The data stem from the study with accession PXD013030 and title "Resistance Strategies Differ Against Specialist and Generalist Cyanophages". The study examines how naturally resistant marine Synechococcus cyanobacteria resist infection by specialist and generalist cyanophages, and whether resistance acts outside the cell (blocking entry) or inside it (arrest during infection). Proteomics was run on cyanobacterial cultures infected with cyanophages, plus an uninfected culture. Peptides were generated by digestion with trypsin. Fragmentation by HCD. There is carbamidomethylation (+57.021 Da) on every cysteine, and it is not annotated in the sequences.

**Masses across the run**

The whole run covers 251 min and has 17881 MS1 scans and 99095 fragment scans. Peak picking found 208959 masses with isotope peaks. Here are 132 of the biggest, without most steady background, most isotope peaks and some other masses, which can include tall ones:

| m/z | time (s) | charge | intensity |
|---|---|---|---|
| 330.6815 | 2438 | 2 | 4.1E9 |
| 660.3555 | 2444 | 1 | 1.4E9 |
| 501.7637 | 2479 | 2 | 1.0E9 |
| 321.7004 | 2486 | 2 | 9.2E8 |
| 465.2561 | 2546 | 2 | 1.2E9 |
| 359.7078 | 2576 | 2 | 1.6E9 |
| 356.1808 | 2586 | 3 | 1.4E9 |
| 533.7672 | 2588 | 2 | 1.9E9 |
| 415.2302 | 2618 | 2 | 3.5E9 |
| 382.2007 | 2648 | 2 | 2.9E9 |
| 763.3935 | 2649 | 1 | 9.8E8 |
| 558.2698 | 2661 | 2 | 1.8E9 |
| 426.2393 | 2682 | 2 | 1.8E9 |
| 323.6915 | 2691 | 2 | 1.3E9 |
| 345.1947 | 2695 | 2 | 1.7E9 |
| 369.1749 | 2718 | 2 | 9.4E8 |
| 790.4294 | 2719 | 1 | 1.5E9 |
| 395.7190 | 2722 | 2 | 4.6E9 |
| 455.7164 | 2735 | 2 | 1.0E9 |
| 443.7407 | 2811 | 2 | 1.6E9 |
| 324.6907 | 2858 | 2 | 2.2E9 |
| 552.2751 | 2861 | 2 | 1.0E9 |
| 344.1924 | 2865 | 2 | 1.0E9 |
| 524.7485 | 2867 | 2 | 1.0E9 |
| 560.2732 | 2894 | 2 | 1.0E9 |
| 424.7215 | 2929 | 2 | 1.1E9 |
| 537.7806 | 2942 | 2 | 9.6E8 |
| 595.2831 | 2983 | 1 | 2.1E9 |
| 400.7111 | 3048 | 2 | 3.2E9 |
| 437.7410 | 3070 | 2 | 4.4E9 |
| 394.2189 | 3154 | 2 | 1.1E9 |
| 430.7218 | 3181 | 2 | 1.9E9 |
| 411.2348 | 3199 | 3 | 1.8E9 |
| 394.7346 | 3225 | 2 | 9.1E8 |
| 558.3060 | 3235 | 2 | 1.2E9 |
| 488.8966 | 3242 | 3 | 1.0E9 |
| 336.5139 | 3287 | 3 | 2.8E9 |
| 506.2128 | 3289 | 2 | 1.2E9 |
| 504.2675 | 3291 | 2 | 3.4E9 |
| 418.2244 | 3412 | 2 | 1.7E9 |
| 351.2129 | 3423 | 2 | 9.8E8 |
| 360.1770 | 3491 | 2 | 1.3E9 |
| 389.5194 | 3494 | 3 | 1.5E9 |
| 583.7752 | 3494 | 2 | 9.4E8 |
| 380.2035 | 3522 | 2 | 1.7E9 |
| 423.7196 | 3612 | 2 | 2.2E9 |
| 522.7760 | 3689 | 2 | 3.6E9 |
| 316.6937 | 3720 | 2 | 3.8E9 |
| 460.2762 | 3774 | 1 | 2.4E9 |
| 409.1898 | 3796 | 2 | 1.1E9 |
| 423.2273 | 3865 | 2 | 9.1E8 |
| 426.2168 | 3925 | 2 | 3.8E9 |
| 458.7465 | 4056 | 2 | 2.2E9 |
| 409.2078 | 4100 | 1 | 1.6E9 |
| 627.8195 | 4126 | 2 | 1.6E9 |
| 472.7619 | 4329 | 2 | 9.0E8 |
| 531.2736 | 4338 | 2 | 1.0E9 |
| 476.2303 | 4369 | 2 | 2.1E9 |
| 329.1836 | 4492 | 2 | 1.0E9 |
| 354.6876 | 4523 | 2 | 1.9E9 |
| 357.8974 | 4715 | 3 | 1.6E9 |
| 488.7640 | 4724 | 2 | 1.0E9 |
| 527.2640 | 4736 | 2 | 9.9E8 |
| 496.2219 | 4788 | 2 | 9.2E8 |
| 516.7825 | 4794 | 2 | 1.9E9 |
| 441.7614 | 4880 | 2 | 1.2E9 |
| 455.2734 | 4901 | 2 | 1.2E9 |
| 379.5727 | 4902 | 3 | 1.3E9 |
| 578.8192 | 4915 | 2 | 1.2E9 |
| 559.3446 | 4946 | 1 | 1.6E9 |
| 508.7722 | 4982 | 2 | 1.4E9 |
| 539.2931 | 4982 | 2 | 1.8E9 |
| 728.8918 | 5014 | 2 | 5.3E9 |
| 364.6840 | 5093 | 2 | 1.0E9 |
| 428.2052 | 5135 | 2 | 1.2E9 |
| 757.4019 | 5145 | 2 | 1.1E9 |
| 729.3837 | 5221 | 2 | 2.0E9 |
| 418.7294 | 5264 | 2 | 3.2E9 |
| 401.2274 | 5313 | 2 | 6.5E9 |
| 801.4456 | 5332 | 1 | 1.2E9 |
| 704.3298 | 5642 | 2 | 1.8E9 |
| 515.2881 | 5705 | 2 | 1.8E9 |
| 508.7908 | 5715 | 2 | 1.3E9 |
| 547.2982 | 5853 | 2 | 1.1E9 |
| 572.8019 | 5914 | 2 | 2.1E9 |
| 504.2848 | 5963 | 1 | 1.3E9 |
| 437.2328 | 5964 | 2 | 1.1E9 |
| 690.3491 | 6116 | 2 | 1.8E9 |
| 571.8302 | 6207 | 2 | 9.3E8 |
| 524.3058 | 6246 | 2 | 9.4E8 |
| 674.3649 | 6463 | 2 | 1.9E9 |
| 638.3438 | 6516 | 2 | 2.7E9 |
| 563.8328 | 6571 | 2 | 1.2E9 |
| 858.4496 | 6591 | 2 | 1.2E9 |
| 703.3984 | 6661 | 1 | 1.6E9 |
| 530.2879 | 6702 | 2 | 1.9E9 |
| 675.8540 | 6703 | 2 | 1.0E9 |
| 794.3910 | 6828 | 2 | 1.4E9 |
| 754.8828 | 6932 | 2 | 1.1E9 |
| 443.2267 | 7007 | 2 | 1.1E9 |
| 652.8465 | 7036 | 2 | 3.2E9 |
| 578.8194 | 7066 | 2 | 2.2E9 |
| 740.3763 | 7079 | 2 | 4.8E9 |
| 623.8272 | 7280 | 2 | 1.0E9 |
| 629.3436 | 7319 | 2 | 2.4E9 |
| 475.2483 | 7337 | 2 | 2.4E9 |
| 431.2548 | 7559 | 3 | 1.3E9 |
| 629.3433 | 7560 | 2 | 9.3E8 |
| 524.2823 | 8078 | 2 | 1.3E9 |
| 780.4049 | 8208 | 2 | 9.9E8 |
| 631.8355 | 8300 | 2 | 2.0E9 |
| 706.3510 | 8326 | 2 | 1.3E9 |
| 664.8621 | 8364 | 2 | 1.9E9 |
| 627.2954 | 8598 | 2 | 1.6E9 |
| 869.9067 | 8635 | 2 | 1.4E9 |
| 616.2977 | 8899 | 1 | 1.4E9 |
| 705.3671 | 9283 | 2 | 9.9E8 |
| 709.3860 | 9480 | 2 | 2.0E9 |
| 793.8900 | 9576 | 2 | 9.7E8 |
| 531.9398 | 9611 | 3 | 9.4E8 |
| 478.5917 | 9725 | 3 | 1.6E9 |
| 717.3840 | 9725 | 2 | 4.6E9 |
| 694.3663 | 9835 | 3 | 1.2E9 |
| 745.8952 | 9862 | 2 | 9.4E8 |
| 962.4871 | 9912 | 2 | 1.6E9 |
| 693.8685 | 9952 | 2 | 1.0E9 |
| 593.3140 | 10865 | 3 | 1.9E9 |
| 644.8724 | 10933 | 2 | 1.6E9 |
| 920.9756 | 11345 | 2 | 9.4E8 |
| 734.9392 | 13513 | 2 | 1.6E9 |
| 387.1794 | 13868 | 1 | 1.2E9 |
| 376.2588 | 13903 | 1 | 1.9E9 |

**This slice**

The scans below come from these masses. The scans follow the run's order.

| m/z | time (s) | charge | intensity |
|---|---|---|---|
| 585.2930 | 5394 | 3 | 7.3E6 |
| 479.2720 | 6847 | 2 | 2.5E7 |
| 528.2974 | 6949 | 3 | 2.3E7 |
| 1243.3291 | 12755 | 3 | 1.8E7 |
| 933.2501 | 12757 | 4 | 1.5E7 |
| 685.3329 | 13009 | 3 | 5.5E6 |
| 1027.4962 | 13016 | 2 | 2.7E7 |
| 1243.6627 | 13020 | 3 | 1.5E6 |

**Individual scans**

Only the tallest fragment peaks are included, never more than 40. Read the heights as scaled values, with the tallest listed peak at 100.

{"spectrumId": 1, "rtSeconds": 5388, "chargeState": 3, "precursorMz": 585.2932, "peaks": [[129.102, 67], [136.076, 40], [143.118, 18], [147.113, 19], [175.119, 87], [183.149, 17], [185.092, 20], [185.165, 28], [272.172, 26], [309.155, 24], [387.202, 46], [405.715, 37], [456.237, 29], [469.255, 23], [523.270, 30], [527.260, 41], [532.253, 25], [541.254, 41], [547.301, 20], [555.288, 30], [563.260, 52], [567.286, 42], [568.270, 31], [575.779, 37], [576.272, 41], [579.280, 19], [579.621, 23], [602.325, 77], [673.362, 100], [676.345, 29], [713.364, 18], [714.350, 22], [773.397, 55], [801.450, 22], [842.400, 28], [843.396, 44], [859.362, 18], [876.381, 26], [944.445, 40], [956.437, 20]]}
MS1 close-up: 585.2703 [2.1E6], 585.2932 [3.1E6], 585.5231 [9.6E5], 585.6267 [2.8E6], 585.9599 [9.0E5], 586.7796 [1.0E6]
Likeliest peptide: LWREEETHAGEQLR - 90%
Peak annotations:
175.12,y(1) +R
602.33,y(5)
673.36,y(6) +A
405.72,y(7)(2+) +H
456.24,y(8)(2+) +T
714.35,b(5)
843.40,b(6) +E
944.45,b(7) +T
541.25,b(8)(2+) +H
576.27,y(10)-18(2+)
532.25,b(8)-18(2+)
272.17,a(2)
579.62,prec-17(3+)

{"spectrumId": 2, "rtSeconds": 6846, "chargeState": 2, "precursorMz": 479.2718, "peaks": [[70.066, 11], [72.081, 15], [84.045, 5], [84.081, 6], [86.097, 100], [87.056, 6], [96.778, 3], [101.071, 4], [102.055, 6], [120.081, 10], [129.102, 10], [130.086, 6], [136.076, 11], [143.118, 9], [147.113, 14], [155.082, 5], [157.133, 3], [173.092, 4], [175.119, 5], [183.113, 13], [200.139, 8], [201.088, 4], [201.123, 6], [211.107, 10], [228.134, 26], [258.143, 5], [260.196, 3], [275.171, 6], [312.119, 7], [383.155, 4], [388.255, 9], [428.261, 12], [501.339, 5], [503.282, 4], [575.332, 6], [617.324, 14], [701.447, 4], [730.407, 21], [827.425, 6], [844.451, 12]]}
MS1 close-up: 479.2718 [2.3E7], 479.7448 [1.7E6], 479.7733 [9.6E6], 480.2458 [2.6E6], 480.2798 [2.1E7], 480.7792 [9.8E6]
Likeliest peptide: LNLNDLQK - 99%
Peak annotations:
147.11,y(1) +K
275.17,y(2) +Q
388.26,y(3) +L
503.28,y(4) +D
617.32,y(5) +N
730.41,y(6) +L
844.45,y(7) +N
228.13,b(2) +LN
129.10,y(1)-18
130.09,y(1)-17
258.14,y(2)-17
827.43,y(7)-17
211.11,b(2)-17
200.14,a(2)
84.05,imm(Q-17)
84.08,imm(K-17)
86.10,imm(L/I)
87.06,imm(N)
101.07,imm(Q)

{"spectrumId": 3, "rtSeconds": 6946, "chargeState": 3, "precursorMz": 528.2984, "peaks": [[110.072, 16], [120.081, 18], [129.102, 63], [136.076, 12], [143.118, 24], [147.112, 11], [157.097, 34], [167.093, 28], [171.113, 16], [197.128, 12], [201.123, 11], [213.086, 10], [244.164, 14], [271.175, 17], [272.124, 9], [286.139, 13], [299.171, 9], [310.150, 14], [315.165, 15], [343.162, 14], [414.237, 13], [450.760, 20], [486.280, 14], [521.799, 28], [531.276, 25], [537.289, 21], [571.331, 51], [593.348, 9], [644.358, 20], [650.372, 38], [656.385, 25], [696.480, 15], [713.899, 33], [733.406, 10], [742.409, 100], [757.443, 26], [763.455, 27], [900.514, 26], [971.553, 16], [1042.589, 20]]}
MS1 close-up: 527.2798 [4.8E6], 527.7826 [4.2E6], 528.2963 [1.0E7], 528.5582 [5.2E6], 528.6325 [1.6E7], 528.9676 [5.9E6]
Likeliest peptide: VGDGLVAAHIIAGPHR - 75%
Peak annotations:
537.29,y(5)
650.37,y(6) +I
763.46,y(7) +I
900.51,y(8) +H
450.76,y(8)(2+)
971.55,y(9) +A
486.28,y(9)(2+)
1042.59,y(10) +A
521.80,y(10)(2+)
571.33,y(11)(2+) +V
656.39,y(13)(2+) +GL
713.90,y(14)(2+) +D
742.41,y(15)(2+) +G
157.10,b(2) +VG
272.12,b(3) +D
733.41,y(15)-18(2+)
129.10,a(2)
143.12,int GL-28
171.11,int GL
286.14,int DGL
343.16,int GDGL
110.07,imm(H)

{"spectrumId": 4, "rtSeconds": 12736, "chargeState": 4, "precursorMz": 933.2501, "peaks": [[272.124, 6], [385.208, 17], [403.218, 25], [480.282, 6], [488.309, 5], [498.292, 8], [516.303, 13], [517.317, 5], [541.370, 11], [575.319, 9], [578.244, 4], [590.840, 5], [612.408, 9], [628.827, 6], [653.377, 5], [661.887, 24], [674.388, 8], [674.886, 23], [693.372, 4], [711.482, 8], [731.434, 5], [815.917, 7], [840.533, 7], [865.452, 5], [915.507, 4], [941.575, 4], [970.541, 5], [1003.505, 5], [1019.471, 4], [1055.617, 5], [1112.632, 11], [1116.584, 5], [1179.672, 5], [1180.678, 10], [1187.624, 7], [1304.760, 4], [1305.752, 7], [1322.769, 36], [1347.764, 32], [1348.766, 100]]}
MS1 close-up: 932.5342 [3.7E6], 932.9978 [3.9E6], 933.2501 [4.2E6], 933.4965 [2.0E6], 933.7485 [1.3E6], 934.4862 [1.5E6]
Likeliest peptide: TSNTITKEQLASLGGEVVGEDYLPLGNTEVAPIIAK via the M+2 peak - 90%
Peak annotations:
541.37,y(5)
612.41,y(6) +A
711.48,y(7) +V
941.58,y(9) +TE
1055.62,y(10) +N
1112.63,y(11) +G
1322.77,y(13) +PL
661.89,y(13)(2+)
1003.51,b(9)
1116.58,b(10) +L
1187.62,b(11) +A
815.92,b(16)(2+)
865.45,b(17)(2+) +V
1304.76,y(13)-18
1305.75,y(13)-17
653.38,y(13)-17(2+)
628.83,b(12)-18(2+)
385.21,int GEVV

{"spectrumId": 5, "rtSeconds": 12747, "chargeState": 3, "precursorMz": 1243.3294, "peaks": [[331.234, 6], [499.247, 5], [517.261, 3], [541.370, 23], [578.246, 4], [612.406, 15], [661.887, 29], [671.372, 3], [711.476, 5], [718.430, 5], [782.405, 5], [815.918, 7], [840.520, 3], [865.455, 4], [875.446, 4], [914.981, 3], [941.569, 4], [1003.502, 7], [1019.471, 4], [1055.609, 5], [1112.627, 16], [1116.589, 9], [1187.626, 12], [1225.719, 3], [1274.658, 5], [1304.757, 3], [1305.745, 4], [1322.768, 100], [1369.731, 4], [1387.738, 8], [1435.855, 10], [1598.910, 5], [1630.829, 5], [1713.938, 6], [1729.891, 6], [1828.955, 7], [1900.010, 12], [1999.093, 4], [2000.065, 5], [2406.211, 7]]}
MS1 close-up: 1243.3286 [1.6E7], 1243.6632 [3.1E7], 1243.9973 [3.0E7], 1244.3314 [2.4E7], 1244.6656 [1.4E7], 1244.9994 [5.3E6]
Likeliest peptide: TSNTITKEQLASLGGEVVGEDYLPLGNTEVAPIIAK - 99%
Peak annotations:
331.23,y(3) +IAK
541.37,y(5) +PI
612.41,y(6) +A
711.48,y(7) +V
840.52,y(8) +E
941.57,y(9) +T
1055.61,y(10) +N
1112.63,y(11) +G
1225.72,y(12) +L
1322.77,y(13) +P
661.89,y(13)(2+)
1435.86,y(14) +L
718.43,y(14)(2+)
1598.91,y(15) +Y
1713.94,y(16) +D
1900.01,y(18) +GE
1999.09,y(19) +V
517.26,b(5)
875.45,b(8) +TKE
1003.50,b(9) +Q
1116.59,b(10) +L
1187.63,b(11) +A
1274.66,b(12) +S
1387.74,b(13) +L
1630.83,b(16) +GGE
815.92,b(16)(2+)
1729.89,b(17) +V
865.46,b(17)(2+)
1828.96,b(18) +V
914.98,b(18)(2+)
2406.21,b(23)
1304.76,y(13)-18
1305.75,y(13)-17
499.25,b(5)-18
1369.73,b(13)-18

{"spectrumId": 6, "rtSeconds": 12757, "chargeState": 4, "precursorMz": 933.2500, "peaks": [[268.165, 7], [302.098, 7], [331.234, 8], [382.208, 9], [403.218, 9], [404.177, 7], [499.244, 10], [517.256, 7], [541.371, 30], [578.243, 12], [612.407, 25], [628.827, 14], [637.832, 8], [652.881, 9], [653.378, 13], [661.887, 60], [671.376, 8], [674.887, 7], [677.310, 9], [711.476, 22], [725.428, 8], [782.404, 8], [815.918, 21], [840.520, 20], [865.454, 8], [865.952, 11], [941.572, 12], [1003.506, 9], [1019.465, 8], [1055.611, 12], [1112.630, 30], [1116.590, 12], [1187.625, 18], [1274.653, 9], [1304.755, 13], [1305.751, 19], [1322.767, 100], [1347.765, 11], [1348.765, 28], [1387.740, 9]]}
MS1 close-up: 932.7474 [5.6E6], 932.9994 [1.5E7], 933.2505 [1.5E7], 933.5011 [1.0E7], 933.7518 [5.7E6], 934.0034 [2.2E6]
Likeliest peptide: TSNTITKEQLASLGGEVVGEDYLPLGNTEVAPIIAK via the M+2 peak - 99%
Peak annotations:
331.23,y(3) +IAK
541.37,y(5) +PI
612.41,y(6) +A
711.48,y(7) +V
840.52,y(8) +E
941.57,y(9) +T
1055.61,y(10) +N
1112.63,y(11) +G
1322.77,y(13) +PL
661.89,y(13)(2+)
404.18,b(4)
1003.51,b(9)
1116.59,b(10) +L
1187.63,b(11) +A
1274.65,b(12) +S
637.83,b(12)(2+)
1387.74,b(13) +L
815.92,b(16)(2+) +GGE
865.45,b(17)(2+) +V
1304.76,y(13)-18
1305.75,y(13)-17
652.88,y(13)-18(2+)
653.38,y(13)-17(2+)
628.83,b(12)-18(2+)
268.17,int PLG
302.10,int GED
382.21,int PLGN
865.95,b(17)(2+) 13C

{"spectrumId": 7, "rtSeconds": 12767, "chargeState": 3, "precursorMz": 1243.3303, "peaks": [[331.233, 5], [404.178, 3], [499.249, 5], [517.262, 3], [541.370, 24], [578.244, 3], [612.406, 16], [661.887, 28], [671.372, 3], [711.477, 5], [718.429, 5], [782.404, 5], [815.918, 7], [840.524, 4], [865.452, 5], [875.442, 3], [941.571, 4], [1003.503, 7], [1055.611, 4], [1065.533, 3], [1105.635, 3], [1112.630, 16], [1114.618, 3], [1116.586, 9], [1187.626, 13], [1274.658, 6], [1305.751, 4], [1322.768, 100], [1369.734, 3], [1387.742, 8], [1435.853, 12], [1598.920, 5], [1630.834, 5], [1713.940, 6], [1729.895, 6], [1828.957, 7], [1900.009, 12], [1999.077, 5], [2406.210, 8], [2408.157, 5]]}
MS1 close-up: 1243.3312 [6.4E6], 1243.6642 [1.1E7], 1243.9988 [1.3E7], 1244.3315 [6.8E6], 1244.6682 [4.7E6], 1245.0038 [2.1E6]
Same precursor as scan 5 and at about the same time. Shared peaks include scan 5's y(13), y(13)(2+), y(14), y(14)(2+), y(15), y(16), y(18) and y(19).
Likeliest peptide: TSNTITKEQLASLGGEVVGEDYLPLGNTEVAPIIAK - 99%
Peak annotations:
331.23,y(3) +IAK
541.37,y(5) +PI
612.41,y(6) +A
711.48,y(7) +V
840.52,y(8) +E
941.57,y(9) +T
1055.61,y(10) +N
1112.63,y(11) +G
1322.77,y(13) +PL
661.89,y(13)(2+)
1435.85,y(14) +L
718.43,y(14)(2+)
1598.92,y(15) +Y
1713.94,y(16) +D
1900.01,y(18) +GE
1999.08,y(19) +V
404.18,b(4)
517.26,b(5) +I
875.44,b(8) +TKE
1003.50,b(9) +Q
1116.59,b(10) +L
1187.63,b(11) +A
1274.66,b(12) +S
1387.74,b(13) +L
1630.83,b(16) +GGE
815.92,b(16)(2+)
1729.90,b(17) +V
865.45,b(17)(2+)
1828.96,b(18) +V
1065.53,b(21)(2+) +GED
2406.21,b(23) +YL
1305.75,y(13)-17
499.25,b(5)-18
1369.73,b(13)-18

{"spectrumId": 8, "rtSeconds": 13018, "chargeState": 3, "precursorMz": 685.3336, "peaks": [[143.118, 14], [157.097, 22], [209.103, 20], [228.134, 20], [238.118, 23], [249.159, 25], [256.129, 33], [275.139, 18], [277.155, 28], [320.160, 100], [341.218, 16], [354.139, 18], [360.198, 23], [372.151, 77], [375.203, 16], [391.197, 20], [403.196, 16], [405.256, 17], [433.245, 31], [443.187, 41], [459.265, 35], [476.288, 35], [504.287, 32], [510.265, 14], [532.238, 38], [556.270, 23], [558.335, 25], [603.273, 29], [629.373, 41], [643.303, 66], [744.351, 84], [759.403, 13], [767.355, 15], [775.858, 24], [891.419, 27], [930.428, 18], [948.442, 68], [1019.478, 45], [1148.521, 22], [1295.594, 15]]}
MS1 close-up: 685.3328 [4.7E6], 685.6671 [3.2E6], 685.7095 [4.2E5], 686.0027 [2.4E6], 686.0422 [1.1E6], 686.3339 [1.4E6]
Likeliest peptide: GVYLAPSAFEAGFTSLAHSE - 99%
Peak annotations:
372.15,y(3) +HSE
443.19,y(4) +A
556.27,y(5) +L
643.30,y(6) +S
744.35,y(7) +T
891.42,y(8) +F
948.44,y(9) +G
1019.48,y(10) +A
1148.52,y(11) +E
1295.59,y(12) +F
775.86,y(15)(2+) +PSA
157.10,b(2) +GV
320.16,b(3) +Y
433.25,b(4) +L
759.40,b(8)
354.14,y(3)-18
930.43,y(9)-18
209.10,int AH
238.12,int APS-18
249.16,int YL-28
256.13,int APS
277.16,int YL
403.20,int PSAF
532.24,int PSAFE
603.27,int PSAFEA

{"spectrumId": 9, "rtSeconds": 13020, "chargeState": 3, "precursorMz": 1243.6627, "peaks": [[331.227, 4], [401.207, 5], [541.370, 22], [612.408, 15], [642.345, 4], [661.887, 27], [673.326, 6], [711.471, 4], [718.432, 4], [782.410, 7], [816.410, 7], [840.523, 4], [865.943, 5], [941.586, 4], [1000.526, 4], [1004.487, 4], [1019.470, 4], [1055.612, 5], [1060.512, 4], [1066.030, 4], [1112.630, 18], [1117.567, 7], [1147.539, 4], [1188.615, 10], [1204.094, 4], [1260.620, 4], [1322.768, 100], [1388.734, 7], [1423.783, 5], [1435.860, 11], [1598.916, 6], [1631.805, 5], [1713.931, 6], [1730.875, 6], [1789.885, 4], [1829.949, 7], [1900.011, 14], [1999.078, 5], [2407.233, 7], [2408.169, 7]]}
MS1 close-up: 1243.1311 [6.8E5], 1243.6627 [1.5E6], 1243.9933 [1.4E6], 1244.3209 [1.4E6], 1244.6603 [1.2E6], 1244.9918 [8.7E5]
Relative to scan 7, the neutral mass is about 1.00 Da heavier. The peaks in common include scan 7's y(13), y(13)(2+), y(14), y(14)(2+), y(15), y(16), y(18) and y(19). Shifted by that mass: scan 7's b(9) to 1004.49, b(10) to 1117.57, b(11) to 1188.62, b(13) to 1388.73, b(16) to 1631.81.
Likeliest peptide: TSN(deam)TITKEQLASLGGEVVGEDYLPLGNTEVAPIIAK - 70% / TSNTITKEQ(deam)LASLGGEVVGEDYLPLGNTEVAPIIAK - 10%
Localization is not certain.
Peak annotations (best match):
541.37,y(5)
612.41,y(6) +A
711.47,y(7) +V
840.52,y(8) +E
1055.61,y(10) +NT
1112.63,y(11) +G
1322.77,y(13) +PL
661.89,y(13)(2+)
1435.86,y(14) +L
718.43,y(14)(2+)
1598.92,y(15) +Y
1713.93,y(16) +D
1900.01,y(18) +GE
1999.08,y(19) +V
1004.49,b(9)
1117.57,b(10) +L
1188.62,b(11) +A
1388.73,b(13) +SL
1631.81,b(16) +GGE
816.41,b(16)(2+)
1730.88,b(17) +V
865.94,b(17)(2+)
1829.95,b(18) +V
1066.03,b(21)(2+) +GED
1147.54,b(22)(2+) +Y
1204.09,b(23)(2+) +L

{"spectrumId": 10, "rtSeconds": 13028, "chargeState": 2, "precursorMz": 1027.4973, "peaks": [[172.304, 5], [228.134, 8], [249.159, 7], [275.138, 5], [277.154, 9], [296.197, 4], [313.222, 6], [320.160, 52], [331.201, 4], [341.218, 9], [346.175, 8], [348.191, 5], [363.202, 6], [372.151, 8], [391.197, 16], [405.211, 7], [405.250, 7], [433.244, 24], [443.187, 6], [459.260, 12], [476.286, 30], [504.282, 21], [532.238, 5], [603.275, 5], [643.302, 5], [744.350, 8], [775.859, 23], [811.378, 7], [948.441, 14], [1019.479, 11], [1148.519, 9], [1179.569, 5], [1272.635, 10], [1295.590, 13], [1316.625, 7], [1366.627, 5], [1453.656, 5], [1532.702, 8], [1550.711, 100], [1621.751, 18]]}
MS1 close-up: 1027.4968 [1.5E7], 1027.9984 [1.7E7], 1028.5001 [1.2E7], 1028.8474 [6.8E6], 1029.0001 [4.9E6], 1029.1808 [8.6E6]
The same neutral mass as scan 8, in a different charge state and at about the same time. The peaks in common include that scan's y(4), y(6), y(7), y(9), y(10), y(11), y(12) and y(15)(2+).
Likeliest peptide: GVYLAPSAFEAGFTSLAHSE - 99%
Peak annotations:
372.15,y(3) +HSE
443.19,y(4) +A
643.30,y(6) +SL
744.35,y(7) +T
948.44,y(9) +GF
1019.48,y(10) +A
1148.52,y(11) +E
1295.59,y(12) +F
1366.63,y(13) +A
1453.66,y(14) +S
1550.71,y(15) +P
775.86,y(15)(2+)
1621.75,y(16) +A
811.38,y(16)(2+)
320.16,b(3) +GVY
433.24,b(4) +L
504.28,b(5) +A
1532.70,y(15)-18
405.25,a(4)
476.29,a(5)
249.16,int YL-28
277.15,int YL
348.19,int YLA
532.24,int PSAFE
603.28,int PSAFEA

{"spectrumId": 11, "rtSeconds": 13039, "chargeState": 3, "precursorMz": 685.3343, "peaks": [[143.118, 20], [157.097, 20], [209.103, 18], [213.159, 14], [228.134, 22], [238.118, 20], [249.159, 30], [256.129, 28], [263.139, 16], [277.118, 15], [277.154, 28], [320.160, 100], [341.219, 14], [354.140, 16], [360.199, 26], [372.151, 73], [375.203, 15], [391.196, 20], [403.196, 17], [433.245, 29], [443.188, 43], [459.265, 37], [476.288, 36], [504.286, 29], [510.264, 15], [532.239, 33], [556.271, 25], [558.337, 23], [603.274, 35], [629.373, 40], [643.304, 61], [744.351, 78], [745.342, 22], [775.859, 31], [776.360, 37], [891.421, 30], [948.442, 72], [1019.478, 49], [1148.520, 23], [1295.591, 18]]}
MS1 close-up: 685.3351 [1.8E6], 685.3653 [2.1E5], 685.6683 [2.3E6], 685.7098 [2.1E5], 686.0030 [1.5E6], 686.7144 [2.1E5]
Same neutral mass as scan 10, in a different charge state and at about the same time. Recurring here: scan 10's y(4), y(6), y(7), y(9), y(10), y(11), y(12) and y(15)(2+).
Likeliest peptide: GVYLAPSAFEAGFTSLAHSE - 99%
Peak annotations:
372.15,y(3) +HSE
443.19,y(4) +A
556.27,y(5) +L
643.30,y(6) +S
744.35,y(7) +T
891.42,y(8) +F
948.44,y(9) +G
1019.48,y(10) +A
1148.52,y(11) +E
1295.59,y(12) +F
775.86,y(15)(2+) +PSA
157.10,b(2) +GV
320.16,b(3) +Y
433.25,b(4) +L
504.29,b(5) +A
354.14,y(3)-18
476.29,a(5)
209.10,int AH
238.12,int APS-18
249.16,int YL-28
256.13,int APS
263.14,int VY
277.12,int FE
277.15,int YL
403.20,int PSAF
532.24,int PSAFE
603.27,int PSAFEA
776.36,y(15)(2+) 13C

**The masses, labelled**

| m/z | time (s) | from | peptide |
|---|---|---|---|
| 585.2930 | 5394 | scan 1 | LWREEETHAGEQLR |
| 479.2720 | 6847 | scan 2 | LNLNDLQK |
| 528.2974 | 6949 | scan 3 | VGDGLVAAHIIAGPHR (uncertain) |
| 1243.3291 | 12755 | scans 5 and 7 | TSNTITKEQLASLGGEVVGEDYLPLGNTEVAPIIAK |
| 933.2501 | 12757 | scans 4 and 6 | TSNTITKEQLASLGGEVVGEDYLPLGNTEVAPIIAK via the M+2 peak |
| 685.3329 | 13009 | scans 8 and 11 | GVYLAPSAFEAGFTSLAHSE |
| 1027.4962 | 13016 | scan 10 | GVYLAPSAFEAGFTSLAHSE |
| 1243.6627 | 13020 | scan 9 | TSN(deam)TITKEQLASLGGEVVGEDYLPLGNTEVAPIIAK (uncertain) |